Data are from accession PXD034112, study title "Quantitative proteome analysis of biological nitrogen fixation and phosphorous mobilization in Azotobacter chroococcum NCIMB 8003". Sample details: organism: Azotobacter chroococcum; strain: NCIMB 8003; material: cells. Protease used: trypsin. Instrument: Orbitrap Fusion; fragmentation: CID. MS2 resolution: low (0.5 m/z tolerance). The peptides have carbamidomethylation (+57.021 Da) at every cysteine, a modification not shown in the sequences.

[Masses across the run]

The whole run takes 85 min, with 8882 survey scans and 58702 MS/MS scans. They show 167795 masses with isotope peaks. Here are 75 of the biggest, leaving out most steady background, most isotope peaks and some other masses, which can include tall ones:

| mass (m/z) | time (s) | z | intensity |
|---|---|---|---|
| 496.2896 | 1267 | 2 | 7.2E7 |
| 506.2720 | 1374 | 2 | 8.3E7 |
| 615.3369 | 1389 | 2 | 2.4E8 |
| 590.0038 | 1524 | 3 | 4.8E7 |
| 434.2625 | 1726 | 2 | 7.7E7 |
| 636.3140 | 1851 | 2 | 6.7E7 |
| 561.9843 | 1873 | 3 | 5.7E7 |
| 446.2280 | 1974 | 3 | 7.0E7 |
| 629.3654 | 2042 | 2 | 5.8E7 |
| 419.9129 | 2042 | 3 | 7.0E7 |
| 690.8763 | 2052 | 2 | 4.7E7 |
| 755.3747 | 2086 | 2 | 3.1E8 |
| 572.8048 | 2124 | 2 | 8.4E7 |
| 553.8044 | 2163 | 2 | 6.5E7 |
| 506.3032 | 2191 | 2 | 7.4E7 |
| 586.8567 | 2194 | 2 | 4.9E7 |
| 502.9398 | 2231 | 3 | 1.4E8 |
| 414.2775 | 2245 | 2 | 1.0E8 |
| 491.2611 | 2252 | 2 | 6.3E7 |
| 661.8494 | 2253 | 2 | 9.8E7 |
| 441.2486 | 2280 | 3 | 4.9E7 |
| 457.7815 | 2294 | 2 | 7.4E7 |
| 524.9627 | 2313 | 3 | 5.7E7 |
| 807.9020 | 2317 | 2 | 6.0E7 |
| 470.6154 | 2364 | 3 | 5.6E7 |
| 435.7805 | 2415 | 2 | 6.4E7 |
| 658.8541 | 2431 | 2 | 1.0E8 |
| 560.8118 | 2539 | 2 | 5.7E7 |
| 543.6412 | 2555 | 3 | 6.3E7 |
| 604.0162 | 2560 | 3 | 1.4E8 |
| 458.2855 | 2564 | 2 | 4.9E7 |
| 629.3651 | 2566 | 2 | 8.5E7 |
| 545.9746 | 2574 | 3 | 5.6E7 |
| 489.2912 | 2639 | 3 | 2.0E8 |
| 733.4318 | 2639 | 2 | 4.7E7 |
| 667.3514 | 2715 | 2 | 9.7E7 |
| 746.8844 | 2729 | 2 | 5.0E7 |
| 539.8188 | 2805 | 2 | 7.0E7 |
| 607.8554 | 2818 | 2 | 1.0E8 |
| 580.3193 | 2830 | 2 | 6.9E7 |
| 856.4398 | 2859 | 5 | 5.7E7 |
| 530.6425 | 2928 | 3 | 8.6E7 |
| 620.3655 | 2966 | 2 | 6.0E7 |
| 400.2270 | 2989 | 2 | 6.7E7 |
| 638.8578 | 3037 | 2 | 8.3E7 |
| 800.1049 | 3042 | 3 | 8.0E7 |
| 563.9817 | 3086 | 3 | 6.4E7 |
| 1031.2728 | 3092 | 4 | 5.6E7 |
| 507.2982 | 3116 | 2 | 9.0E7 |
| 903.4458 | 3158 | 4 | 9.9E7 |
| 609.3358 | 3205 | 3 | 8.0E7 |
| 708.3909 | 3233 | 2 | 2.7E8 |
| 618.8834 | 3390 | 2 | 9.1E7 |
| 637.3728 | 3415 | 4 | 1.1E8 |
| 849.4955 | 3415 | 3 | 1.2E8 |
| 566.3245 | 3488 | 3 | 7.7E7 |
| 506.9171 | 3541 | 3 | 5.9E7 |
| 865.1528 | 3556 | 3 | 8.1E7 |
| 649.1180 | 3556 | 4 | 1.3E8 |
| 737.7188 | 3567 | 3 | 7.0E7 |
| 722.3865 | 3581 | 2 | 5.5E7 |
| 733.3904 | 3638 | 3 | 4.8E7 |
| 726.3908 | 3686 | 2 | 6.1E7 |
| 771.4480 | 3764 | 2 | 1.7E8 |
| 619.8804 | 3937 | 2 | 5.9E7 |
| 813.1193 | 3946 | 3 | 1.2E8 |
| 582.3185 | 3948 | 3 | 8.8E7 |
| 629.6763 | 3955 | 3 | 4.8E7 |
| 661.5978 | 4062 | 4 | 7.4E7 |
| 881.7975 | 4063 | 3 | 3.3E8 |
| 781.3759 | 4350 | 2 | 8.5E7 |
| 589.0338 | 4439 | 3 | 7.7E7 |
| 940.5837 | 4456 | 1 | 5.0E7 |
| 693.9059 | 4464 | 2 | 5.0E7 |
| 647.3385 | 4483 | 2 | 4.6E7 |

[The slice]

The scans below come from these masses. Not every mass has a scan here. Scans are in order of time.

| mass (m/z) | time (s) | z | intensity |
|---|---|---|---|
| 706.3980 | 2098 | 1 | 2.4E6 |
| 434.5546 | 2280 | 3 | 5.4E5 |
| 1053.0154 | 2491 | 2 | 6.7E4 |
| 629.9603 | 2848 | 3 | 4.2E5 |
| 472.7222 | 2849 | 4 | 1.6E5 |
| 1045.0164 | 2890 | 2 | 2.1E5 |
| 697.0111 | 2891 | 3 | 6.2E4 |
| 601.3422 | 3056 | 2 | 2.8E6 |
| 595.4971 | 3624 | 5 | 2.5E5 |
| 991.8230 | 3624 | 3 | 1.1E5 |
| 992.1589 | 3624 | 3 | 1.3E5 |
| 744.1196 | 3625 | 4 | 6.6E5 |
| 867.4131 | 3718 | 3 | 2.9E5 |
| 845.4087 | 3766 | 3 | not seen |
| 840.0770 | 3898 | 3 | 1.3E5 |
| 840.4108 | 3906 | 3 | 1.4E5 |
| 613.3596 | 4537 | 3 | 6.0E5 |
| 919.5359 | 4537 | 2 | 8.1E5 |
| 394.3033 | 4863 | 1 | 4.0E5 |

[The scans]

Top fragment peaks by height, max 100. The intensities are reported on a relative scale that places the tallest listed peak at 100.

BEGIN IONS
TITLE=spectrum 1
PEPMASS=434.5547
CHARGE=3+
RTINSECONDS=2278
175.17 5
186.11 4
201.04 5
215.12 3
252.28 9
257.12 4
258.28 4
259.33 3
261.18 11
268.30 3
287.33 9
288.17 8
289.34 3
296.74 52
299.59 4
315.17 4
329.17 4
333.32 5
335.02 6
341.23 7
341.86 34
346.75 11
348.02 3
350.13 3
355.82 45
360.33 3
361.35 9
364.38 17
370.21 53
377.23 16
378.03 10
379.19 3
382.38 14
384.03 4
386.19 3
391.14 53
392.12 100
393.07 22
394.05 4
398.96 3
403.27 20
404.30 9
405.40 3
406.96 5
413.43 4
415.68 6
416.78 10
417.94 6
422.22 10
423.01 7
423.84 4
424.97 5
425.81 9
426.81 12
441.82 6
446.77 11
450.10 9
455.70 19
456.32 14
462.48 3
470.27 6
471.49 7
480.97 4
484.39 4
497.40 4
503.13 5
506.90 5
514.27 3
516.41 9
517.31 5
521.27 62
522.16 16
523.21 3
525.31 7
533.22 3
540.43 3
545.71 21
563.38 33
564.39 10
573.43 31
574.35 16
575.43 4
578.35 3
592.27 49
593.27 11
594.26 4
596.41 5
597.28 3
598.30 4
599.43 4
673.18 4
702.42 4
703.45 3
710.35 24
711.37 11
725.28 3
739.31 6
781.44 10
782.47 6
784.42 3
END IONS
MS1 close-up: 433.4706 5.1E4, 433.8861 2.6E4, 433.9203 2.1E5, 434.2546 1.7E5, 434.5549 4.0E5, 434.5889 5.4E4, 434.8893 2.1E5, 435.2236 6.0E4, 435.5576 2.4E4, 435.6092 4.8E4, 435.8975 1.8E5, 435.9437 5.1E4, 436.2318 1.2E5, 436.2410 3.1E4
Peaks accounted for: 175.17 [y1], 392.12 [y3], 521.27 [y4], 261.18 [y4²⁺], 592.27 [y5], 296.74 [y5²⁺], 739.31 [y6], 370.21 [y6²⁺], 426.81 [y7²⁺], 186.11 [b2], 563.38 [b5], 710.35 [b6], 355.82 [b6²⁺], 781.44 [b7], 391.14 [b7²⁺], 455.70 [b8²⁺], 361.35 [y6-H2O²⁺], 346.75 [b6-H2O²⁺], 382.38 [b7-H2O²⁺], 446.77 [b8-H2O²⁺], 422.22 [a4], 393.07 [y3+i], 522.16 [y4+i], 593.27 [y5+i], 711.37 [b6+i], 782.47 [b7+i]
Assignment: GKYTLFAEGCR - secure, 99%

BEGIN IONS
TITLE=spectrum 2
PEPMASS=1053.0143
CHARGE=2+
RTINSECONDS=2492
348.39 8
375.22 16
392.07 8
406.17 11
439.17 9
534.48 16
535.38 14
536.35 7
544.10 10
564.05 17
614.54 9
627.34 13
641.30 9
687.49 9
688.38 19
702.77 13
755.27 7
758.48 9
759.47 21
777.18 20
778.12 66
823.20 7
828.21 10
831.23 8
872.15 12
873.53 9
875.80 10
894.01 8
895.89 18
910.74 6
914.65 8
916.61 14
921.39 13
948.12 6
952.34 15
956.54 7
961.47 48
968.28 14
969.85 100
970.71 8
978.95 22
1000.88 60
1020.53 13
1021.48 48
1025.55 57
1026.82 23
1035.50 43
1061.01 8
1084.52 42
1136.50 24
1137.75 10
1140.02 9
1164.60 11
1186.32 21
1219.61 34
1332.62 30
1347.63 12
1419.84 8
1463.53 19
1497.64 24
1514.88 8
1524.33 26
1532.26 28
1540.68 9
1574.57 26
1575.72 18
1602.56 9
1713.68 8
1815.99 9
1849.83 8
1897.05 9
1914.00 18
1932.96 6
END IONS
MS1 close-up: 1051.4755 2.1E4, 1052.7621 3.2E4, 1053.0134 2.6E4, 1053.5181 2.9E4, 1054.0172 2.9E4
Peaks accounted for: 375.22 [y3], 687.49 [y6], 758.48 [y7], 1084.52 [y10], 1332.62 [y12], 759.47 [y14²⁺], 831.23 [y16²⁺], 1849.83 [y18], 1021.48 [b11], 1136.50 [b12], 1347.63 [b14], 916.61 [y18-H2O²⁺], 627.34 [b8-H2O], 755.27 [b9-H2O]
Assignment: LAATSSGGQM(+15.99)TDPNALAQAER - secure, 99%

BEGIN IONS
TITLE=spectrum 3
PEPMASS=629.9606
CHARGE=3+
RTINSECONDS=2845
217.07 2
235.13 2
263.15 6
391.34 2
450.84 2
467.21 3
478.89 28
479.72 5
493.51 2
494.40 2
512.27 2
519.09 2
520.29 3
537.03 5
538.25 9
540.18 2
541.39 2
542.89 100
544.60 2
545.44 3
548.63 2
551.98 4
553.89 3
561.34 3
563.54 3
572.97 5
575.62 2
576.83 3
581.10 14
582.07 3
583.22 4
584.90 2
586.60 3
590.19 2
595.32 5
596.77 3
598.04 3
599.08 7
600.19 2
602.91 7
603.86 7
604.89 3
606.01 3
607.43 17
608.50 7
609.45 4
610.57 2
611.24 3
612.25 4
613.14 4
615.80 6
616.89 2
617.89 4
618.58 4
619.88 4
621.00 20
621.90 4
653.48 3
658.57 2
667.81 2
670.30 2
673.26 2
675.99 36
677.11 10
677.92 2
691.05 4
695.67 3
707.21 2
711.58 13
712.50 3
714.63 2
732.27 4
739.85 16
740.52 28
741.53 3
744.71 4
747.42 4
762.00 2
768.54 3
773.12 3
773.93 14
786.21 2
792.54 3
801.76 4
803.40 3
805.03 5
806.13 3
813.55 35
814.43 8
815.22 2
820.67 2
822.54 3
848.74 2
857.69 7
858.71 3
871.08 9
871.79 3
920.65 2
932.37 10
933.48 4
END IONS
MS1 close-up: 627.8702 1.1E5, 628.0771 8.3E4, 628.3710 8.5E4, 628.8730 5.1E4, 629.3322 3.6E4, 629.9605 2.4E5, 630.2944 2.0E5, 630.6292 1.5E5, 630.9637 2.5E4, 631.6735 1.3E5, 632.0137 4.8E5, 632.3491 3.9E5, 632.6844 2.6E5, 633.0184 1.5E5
Peaks accounted for: 478.89 [y7²⁺], 607.43 [y9²⁺], 739.85 [y12²⁺], 813.55 [y13²⁺], 542.89 [y13³⁺], 871.08 [y14²⁺], 581.10 [y14³⁺], 263.15 [b2], 803.40 [b7], 932.37 [b8], 538.25 [y4 or b5], 675.99 [y10²⁺ or b11²⁺], 711.58 [y11²⁺ or b12²⁺], 933.48 [b8+i]
Assignment: FDFGAHQEFRDAYER - secure, 99%

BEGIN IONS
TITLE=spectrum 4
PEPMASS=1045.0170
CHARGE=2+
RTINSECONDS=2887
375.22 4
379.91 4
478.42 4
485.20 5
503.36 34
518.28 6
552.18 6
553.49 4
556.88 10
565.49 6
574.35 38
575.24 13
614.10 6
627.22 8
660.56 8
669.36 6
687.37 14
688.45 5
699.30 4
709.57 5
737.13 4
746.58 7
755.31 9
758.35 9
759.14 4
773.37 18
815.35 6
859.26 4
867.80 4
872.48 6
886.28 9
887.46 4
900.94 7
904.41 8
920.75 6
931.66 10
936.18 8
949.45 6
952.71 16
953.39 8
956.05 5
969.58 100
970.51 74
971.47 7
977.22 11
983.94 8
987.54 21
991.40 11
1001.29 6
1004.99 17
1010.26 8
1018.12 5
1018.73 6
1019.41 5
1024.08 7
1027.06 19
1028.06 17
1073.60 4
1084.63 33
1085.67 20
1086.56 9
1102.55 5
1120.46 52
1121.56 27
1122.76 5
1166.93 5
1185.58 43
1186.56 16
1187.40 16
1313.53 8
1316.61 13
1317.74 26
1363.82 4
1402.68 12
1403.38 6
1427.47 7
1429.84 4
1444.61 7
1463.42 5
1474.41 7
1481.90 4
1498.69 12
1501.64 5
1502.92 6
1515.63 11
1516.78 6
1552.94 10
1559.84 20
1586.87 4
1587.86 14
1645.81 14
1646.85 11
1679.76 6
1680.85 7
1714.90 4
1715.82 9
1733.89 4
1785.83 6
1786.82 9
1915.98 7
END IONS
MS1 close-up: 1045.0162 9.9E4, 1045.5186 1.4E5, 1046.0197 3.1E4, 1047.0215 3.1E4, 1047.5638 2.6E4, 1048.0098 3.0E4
Compared with scan 2, the neutral mass is about 15.99 Da lighter. The peaks in common include that scan's y3, y6, y7 and y10. Moved by the same mass: scan 2's b12 to 1120.46, y12 to 1316.61.
Peaks accounted for: 375.22 [y3], 503.36 [y4], 574.35 [y5], 687.37 [y6], 758.35 [y7], 872.48 [y8], 969.58 [y9], 1084.63 [y10], 1185.58 [y11], 1316.61 [y12], 1444.61 [y13], 1501.64 [y14], 1645.81 [y16], 773.37 [b9], 904.41 [b10], 1120.46 [b12], 1402.68 [b15], 1515.63 [b16], 1586.87 [b17], 1714.90 [b18], 1785.83 [b19], 485.20 [y4-H2O], 669.36 [y6-H2O], 1715.82 [y17-NH3], 755.31 [b9-H2O], 987.54 [b11-H2O], 1102.55 [b12-H2O], 1313.53 [b14-H2O], 1498.69 [b16-NH3], 575.24 [y5+i], 688.45 [y6+i], 970.51 [y9+i], 1085.67 [y10+i], 1121.56 [b12+i], 1186.56 [y11+i], 1516.78 [b16+i], 1646.85 [y16+i]
Assignment: LAATSSGGQMTDPNALAQAER - secure, 99%

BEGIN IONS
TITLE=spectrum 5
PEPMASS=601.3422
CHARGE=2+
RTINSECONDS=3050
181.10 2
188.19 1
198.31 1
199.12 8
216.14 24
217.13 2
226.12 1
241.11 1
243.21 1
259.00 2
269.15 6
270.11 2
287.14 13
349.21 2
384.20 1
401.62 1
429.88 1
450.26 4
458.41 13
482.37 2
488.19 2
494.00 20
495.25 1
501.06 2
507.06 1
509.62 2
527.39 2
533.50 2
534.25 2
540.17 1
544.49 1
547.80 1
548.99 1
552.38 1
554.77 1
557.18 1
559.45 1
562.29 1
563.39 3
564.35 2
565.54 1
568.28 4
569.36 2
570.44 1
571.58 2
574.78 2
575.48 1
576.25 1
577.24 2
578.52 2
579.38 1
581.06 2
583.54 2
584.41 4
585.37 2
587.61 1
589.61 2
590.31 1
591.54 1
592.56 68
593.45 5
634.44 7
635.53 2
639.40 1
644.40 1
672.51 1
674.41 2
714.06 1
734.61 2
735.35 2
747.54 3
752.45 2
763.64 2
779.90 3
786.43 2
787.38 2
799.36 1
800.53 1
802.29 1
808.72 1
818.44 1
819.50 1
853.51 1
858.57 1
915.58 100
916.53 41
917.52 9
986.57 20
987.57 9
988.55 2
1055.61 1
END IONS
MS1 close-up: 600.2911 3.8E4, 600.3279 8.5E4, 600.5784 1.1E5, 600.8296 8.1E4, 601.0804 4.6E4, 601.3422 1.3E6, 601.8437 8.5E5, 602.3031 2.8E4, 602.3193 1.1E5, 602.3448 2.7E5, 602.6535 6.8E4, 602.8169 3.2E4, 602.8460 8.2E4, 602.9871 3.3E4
Peaks accounted for: 450.26 [y4], 563.39 [y5], 634.44 [y6], 747.54 [y7], 915.58 [y9], 458.41 [y9²⁺], 986.57 [y10], 494.00 [y10²⁺], 216.14 [b2], 287.14 [b3], 568.28 [b6], 199.12 [b2-NH3], 269.15 [b3-H2O], 592.56 [parent-H2O²⁺], 564.35 [y5+i], 635.53 [y6+i], 916.53 [y9+i], 987.57 [y10+i]
Assignment: NTAPAIALTAMK - secure, 99%

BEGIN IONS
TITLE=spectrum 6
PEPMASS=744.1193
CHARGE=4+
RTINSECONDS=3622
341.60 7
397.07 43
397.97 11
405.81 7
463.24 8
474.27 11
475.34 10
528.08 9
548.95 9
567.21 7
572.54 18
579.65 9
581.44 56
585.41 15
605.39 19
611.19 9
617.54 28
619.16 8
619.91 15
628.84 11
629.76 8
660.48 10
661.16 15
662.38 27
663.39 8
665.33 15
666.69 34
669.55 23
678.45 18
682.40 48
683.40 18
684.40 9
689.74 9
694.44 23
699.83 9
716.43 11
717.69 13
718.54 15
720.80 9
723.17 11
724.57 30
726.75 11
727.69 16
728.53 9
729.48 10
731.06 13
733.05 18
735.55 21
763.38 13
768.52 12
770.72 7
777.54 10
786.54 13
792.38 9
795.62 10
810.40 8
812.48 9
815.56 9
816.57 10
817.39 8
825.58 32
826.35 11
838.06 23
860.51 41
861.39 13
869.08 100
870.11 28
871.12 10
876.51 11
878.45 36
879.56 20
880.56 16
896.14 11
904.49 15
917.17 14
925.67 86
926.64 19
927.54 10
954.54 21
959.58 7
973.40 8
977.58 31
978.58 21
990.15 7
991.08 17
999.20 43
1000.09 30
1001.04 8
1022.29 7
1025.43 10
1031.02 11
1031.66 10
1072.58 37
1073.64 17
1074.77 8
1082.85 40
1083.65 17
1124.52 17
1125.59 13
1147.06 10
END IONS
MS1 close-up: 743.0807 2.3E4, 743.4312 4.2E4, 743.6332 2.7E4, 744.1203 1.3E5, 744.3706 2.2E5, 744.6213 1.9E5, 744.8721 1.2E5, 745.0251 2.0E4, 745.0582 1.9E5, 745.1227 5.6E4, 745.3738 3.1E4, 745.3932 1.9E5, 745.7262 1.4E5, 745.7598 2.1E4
Peaks accounted for: 585.41 [y4], 682.40 [y5], 341.60 [y5²⁺], 810.40 [y6], 405.81 [y6²⁺], 768.52 [y12²⁺], 825.58 [y13²⁺], 869.08 [y14²⁺], 999.20 [y16²⁺], 666.69 [y16³⁺], 463.24 [b4], 878.45 [b8], 977.58 [b9], 1124.52 [b10], 770.72 [b14²⁺], 1082.85 [b19²⁺], 567.21 [y4-H2O], 990.15 [y16-H2O²⁺], 959.58 [b9-H2O], 925.67 [y15²⁺ or y7], 683.40 [y5+i], 879.56 [b8+i], 978.58 [b9+i], 1125.59 [b10+i]
Assignment: LSFDKLSSVFLSNTNHEEDQPCHLR - secure, 99%

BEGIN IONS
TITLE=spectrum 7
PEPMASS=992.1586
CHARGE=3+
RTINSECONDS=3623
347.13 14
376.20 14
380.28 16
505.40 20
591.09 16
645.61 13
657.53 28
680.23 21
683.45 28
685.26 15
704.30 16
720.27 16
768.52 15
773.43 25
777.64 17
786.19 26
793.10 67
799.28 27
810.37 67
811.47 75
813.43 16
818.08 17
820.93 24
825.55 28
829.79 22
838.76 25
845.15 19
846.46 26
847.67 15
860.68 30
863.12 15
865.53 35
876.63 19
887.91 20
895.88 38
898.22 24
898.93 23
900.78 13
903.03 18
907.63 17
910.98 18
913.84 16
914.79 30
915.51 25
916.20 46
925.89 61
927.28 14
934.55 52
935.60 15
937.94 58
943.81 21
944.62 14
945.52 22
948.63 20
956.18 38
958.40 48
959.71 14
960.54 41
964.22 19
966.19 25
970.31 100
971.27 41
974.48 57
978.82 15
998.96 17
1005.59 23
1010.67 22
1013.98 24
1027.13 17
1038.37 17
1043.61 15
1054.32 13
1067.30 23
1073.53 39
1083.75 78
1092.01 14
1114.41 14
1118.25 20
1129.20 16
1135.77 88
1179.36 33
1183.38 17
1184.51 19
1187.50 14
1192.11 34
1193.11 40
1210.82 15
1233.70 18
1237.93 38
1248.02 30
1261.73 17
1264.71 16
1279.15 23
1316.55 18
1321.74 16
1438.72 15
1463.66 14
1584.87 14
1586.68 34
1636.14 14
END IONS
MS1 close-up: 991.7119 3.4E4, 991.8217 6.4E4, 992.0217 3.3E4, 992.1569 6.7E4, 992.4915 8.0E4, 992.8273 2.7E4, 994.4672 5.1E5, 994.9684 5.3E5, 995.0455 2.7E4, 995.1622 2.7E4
Peaks accounted for: 810.37 [y6], 768.52 [y12²⁺], 825.55 [y13²⁺], 925.89 [y15²⁺], 1135.77 [y19²⁺], 1192.11 [y20²⁺], 1237.93 [b11], 720.27 [b13²⁺], 960.54 [b17²⁺], 907.63 [y7-H2O], 959.71 [b9-H2O]
Assignment: LSFDKLSSVFLSNTNHEEDQPCHLR at M+1 - probable, 90%

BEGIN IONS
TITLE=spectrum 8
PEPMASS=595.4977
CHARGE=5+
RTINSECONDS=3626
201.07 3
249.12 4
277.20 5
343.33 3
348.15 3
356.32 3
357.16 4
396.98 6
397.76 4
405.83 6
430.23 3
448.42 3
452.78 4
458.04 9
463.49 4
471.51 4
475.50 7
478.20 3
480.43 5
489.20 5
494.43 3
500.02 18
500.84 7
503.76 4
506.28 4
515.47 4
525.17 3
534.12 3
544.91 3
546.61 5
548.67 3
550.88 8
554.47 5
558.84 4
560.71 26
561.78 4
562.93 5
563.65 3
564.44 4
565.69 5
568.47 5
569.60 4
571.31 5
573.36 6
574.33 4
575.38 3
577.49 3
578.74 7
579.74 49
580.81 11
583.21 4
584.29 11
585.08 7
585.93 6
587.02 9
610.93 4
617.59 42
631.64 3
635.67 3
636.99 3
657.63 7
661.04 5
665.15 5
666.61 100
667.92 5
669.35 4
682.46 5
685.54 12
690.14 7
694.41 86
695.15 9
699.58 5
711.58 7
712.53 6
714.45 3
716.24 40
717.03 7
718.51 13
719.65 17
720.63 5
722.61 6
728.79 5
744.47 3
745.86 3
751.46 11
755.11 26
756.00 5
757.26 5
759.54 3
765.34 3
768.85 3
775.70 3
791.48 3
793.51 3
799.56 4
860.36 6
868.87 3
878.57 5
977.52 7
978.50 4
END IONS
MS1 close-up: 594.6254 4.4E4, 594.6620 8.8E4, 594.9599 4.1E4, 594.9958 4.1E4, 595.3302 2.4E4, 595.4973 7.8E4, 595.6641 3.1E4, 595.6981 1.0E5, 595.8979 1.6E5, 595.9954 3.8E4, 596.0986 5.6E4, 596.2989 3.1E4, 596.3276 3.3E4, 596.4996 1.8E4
The same neutral mass as scan 6, at another charge and at about the same time. Recurring here: scan 6's b8, b9 and y16³⁺.
Peaks accounted for: 579.74 [y14³⁺], 617.59 [y15³⁺], 666.61 [y16³⁺], 201.07 [b2], 348.15 [b3], 791.48 [b7], 878.57 [b8], 977.52 [b9], 719.65 [b13²⁺], 751.46 [y19-H2O³⁺], 978.50 [b9+i]
Assignment: LSFDKLSSVFLSNTNHEEDQPCHLR - secure, 99%

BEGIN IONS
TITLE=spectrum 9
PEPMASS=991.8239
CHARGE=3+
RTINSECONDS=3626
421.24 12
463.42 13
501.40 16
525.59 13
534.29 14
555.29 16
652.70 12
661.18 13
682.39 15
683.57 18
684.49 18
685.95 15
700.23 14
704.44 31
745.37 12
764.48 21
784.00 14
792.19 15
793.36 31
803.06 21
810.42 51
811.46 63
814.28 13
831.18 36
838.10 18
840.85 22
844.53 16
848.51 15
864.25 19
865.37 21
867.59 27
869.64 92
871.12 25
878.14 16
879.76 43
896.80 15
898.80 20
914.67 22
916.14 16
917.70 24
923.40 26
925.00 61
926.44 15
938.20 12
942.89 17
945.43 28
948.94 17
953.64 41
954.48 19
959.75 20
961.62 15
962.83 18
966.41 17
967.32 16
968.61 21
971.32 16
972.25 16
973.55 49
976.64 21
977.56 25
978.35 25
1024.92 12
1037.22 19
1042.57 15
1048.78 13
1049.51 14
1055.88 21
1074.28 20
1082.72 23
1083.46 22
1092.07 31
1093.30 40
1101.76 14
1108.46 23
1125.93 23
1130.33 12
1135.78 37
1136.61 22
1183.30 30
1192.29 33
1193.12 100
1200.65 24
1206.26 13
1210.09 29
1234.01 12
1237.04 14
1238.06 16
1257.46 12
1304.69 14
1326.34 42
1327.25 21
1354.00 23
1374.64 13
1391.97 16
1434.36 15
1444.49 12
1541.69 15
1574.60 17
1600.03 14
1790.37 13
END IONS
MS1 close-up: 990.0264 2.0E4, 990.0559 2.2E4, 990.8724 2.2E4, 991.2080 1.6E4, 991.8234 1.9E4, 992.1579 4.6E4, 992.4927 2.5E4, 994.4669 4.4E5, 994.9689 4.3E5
The same neutral mass as scan 6, in a different charge state and at about the same time. Shared peaks include scan 6's b9, b19²⁺, y5 and y6.
Peaks accounted for: 682.39 [y5], 810.42 [y6], 1048.78 [y17²⁺], 1092.07 [y18²⁺], 1135.78 [y19²⁺], 1192.29 [y20²⁺], 704.44 [b6], 977.56 [b9], 1024.92 [b18²⁺], 1082.72 [b19²⁺], 793.36 [y6-NH3], 463.42 [y7²⁺ or b4]
Assignment: LSFDKLSSVFLSNTNHEEDQPCHLR - secure, 99%

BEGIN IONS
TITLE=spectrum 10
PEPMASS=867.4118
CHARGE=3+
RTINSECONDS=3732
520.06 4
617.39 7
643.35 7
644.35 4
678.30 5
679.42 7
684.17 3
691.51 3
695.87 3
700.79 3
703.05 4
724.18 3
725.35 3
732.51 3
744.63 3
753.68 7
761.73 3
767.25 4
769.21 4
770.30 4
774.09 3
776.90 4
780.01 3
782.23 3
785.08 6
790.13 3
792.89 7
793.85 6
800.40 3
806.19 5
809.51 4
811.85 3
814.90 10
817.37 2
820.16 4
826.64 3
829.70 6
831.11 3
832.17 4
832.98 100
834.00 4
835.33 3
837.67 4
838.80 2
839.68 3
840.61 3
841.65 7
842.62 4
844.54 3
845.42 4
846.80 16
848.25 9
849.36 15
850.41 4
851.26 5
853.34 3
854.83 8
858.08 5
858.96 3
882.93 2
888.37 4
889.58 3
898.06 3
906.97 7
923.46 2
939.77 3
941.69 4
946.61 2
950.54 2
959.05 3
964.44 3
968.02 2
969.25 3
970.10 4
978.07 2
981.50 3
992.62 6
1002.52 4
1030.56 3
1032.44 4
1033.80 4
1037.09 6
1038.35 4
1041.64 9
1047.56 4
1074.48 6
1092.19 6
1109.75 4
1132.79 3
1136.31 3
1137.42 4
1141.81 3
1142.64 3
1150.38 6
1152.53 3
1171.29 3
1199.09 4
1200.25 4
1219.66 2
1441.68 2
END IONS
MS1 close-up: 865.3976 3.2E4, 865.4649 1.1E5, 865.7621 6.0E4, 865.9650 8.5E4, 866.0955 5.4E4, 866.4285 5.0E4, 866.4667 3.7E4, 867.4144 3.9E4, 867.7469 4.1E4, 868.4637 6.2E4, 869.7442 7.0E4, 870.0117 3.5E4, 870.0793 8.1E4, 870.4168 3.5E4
Peaks accounted for: -
Assignment: no peptide assigned

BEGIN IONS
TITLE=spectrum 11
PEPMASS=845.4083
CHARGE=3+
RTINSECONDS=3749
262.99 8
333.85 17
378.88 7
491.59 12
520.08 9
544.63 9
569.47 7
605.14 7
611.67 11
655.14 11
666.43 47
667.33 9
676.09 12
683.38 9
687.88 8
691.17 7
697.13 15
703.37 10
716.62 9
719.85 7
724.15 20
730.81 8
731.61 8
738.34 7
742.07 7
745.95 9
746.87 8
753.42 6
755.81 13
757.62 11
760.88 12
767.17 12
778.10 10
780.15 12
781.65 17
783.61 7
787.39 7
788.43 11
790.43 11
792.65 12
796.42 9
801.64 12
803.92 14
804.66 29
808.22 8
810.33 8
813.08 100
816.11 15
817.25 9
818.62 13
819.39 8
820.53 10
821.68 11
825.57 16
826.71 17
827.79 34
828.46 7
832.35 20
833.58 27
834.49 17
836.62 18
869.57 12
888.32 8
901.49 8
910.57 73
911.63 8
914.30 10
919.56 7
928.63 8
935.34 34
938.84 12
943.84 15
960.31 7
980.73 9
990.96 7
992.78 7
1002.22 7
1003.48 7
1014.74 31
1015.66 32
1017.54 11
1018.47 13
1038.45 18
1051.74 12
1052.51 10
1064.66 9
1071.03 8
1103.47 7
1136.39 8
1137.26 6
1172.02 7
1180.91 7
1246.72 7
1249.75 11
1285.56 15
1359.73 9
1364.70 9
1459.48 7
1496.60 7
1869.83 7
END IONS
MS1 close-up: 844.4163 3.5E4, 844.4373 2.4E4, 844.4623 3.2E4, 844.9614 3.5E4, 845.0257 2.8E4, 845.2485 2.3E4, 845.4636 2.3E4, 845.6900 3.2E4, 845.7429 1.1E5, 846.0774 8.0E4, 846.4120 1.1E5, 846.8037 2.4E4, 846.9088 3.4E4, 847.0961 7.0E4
Peaks accounted for: 569.47 [y5], 666.43 [y6], 333.85 [y6²⁺], 910.57 [y8], 1038.45 [y9], 520.08 [y9²⁺], 1249.75 [y11], 1364.70 [y12], 731.61 [y13²⁺], 767.17 [y14²⁺], 1014.74 [y18²⁺], 719.85 [y19³⁺], 262.99 [b2], 1285.56 [b11], 1496.60 [b13], 813.08 [b14²⁺], 935.34 [b16²⁺], 796.42 [y7-NH3], 803.92 [b14-H2O²⁺], 738.34 [a6], 667.33 [y6+i], 911.63 [y8+i]
Assignment: DM(+15.99)DQPYVHAPDPNQPFPPLPSR - secure, 99%

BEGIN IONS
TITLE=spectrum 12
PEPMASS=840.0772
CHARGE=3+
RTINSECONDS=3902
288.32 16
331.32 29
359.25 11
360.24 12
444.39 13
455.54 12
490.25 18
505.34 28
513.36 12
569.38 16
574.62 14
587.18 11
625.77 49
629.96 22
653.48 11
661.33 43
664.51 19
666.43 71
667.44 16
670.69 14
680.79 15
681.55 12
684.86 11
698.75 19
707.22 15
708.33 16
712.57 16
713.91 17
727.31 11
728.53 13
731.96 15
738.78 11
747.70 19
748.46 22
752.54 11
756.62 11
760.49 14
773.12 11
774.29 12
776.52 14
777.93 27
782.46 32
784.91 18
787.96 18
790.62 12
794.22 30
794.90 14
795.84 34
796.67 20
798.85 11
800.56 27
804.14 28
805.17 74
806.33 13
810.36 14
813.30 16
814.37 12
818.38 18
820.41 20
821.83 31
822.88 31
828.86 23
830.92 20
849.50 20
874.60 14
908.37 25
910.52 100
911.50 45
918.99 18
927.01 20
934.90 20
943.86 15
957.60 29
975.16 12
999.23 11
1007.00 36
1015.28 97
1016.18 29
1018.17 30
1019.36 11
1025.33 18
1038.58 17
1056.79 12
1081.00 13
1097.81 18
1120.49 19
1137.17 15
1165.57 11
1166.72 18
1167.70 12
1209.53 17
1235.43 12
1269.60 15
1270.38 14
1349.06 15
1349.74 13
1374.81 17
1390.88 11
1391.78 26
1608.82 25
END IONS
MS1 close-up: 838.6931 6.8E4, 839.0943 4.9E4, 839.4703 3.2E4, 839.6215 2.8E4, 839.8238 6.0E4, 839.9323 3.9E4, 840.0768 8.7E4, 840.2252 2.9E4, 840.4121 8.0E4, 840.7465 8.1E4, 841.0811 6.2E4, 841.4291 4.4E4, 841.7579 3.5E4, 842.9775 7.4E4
Compared with scan 11, this peptide measures about 15.99 Da lighter. Recurring here: that scan's y5, y6, y8 and y9. Moved by the same mass, divided by the ion's charge: scan 11's b11 to 1269.60, b14²⁺ to 805.17, b16²⁺ to 927.01.
Peaks accounted for: 359.25 [y3], 569.38 [y5], 666.43 [y6], 813.30 [y7], 910.52 [y8], 1038.58 [y9], 625.77 [y11²⁺], 1015.28 [y18²⁺], 490.25 [b4], 587.18 [b5], 849.50 [b7], 1269.60 [b11], 1608.82 [b14], 805.17 [b14²⁺], 927.01 [b16²⁺], 795.84 [b14-H2O²⁺ or y21-H2O³⁺], 667.44 [y6+i], 911.50 [y8+i]
Assignment: DMDQPYVHAPDPNQPFPPLPSR - probable, 90%

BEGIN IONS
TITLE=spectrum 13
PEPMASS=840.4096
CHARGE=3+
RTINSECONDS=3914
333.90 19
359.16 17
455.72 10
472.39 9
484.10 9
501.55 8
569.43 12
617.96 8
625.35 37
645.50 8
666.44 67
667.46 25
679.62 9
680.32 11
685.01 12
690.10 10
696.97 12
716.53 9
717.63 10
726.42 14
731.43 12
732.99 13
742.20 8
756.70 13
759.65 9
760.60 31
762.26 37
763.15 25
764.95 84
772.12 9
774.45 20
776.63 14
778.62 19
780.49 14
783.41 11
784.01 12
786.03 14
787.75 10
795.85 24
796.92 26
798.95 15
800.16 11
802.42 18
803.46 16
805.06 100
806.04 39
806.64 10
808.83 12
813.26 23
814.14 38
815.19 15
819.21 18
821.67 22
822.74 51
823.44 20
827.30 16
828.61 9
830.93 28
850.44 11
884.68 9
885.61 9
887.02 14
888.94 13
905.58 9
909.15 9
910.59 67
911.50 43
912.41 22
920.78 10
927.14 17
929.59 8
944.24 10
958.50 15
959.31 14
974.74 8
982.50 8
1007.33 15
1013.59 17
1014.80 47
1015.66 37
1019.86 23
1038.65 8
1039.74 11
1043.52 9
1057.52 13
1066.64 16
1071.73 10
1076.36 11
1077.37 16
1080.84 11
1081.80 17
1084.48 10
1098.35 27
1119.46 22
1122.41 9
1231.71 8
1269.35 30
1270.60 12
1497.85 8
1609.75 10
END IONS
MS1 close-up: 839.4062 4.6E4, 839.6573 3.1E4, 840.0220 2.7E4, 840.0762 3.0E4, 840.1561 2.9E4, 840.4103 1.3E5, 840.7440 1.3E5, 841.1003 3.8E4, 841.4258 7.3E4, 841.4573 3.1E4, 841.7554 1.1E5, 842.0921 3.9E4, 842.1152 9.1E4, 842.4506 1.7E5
Peaks accounted for: 359.16 [y3], 472.39 [y4], 569.43 [y5], 666.44 [y6], 813.26 [y7], 910.59 [y8], 1038.65 [y9], 625.35 [y11²⁺], 731.43 [y13²⁺], 1057.52 [b9], 1269.35 [b11], 805.06 [b14²⁺], 927.14 [b16²⁺], 1080.84 [b19²⁺], 1231.71 [y11-H2O], 333.90 [y6²⁺ or a3], 1014.80 [y18²⁺ or b18-H2O²⁺], 667.46 [y6+i], 911.50 [y8+i]
Assignment: DMDQPYVHAPDPNQPFPPLPSR at M+1 - secure, 98%

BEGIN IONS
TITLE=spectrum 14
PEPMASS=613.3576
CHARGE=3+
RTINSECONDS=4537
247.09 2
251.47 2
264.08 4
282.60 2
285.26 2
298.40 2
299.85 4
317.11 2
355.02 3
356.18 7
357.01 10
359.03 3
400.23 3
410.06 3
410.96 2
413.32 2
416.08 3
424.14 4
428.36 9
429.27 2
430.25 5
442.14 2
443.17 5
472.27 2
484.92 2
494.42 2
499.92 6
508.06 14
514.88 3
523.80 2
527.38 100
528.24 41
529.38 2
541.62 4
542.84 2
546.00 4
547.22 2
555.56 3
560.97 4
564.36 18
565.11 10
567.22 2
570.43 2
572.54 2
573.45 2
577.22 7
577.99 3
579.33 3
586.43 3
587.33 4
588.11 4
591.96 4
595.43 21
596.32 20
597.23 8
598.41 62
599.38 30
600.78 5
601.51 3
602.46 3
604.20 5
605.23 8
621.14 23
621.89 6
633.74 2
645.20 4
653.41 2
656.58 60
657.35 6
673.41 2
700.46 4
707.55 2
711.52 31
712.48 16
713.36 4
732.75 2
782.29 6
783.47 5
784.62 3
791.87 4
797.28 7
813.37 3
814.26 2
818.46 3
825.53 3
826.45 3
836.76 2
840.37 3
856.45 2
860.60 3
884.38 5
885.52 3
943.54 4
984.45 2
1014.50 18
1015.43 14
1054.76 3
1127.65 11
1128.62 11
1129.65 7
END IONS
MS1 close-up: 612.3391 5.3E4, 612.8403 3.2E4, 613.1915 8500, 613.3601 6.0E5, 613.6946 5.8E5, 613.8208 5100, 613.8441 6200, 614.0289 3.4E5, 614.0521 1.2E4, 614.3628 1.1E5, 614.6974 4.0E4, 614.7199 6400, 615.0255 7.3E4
Peaks accounted for: 430.25 [y4], 527.38 [y5], 598.41 [y6], 711.52 [y7], 428.36 [b5], 943.54 [b10], 1014.50 [b11], 508.06 [b11²⁺], 1127.65 [b12], 564.36 [b12²⁺], 621.14 [b13²⁺], 656.58 [b14²⁺], 429.27 [b5+i], 528.24 [y5+i], 599.38 [y6+i], 712.48 [y7+i], 1015.43 [b11+i]
Assignment: SAVGLSDELAALIAPLAAR - secure, 99%

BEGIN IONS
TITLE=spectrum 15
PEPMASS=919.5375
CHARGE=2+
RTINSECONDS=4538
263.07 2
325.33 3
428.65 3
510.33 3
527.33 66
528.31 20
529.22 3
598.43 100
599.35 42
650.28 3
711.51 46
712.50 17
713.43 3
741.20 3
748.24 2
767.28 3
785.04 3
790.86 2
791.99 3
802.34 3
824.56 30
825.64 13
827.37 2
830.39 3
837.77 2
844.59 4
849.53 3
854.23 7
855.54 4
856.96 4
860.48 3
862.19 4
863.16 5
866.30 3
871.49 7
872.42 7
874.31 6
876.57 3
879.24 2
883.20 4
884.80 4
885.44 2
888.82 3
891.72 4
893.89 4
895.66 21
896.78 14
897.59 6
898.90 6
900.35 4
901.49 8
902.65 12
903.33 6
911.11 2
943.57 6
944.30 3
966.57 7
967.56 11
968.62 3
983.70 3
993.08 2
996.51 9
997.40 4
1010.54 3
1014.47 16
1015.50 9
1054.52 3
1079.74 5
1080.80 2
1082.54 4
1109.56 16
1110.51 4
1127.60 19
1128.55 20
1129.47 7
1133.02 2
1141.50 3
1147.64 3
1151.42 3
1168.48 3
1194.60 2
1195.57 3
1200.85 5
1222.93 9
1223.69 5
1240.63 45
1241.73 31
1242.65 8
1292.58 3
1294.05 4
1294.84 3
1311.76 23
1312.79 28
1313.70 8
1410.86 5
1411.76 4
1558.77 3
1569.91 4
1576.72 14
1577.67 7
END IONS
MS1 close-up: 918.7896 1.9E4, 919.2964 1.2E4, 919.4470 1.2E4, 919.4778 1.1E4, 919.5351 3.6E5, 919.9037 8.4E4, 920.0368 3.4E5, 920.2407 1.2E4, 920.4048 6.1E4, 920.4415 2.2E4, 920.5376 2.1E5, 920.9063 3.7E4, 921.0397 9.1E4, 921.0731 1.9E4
The same neutral mass as scan 14, in a different charge state and at about the same time. The peaks in common include scan 14's b10, b11, b12, y5, y6 and y7.
Peaks accounted for: 527.33 [y5], 598.43 [y6], 711.51 [y7], 824.56 [y8], 895.66 [y9], 966.57 [y10], 1079.74 [y11], 1410.86 [y14], 943.57 [b10], 1014.47 [b11], 1127.60 [b12], 1240.63 [b13], 1311.76 [b14], 510.33 [y5-NH3], 996.51 [b11-H2O], 1109.56 [b12-H2O], 528.31 [y5+i], 599.35 [y6+i], 712.50 [y7+i], 825.64 [y8+i], 896.78 [y9+i], 997.40 [b11-H2O+i], 1015.50 [b11+i], 1080.80 [y11+i], 1110.51 [b12-H2O+i], 1241.73 [b13+i], 1411.76 [y14+i]
Assignment: SAVGLSDELAALIAPLAAR - secure, 99%

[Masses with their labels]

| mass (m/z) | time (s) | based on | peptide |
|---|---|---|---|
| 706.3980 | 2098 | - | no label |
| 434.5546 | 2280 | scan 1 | GKYTLFAEGCR |
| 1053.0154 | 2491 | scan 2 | LAATSSGGQM(+15.99)TDPNALAQAER |
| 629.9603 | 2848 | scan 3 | FDFGAHQEFRDAYER |
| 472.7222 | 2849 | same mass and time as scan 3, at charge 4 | FDFGAHQEFRDAYER |
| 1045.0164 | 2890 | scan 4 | LAATSSGGQMTDPNALAQAER |
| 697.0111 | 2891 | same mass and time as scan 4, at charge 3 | LAATSSGGQMTDPNALAQAER |
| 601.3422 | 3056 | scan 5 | NTAPAIALTAMK |
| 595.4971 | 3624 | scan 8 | LSFDKLSSVFLSNTNHEEDQPCHLR |
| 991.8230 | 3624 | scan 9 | LSFDKLSSVFLSNTNHEEDQPCHLR |
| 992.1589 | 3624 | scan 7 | LSFDKLSSVFLSNTNHEEDQPCHLR at M+1 |
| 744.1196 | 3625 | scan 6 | LSFDKLSSVFLSNTNHEEDQPCHLR |
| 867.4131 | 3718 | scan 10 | no label |
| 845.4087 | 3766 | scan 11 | DM(+15.99)DQPYVHAPDPNQPFPPLPSR |
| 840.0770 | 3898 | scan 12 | DMDQPYVHAPDPNQPFPPLPSR |
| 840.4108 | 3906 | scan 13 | DMDQPYVHAPDPNQPFPPLPSR at M+1 |
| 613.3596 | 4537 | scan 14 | SAVGLSDELAALIAPLAAR |
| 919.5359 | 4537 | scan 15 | SAVGLSDELAALIAPLAAR |
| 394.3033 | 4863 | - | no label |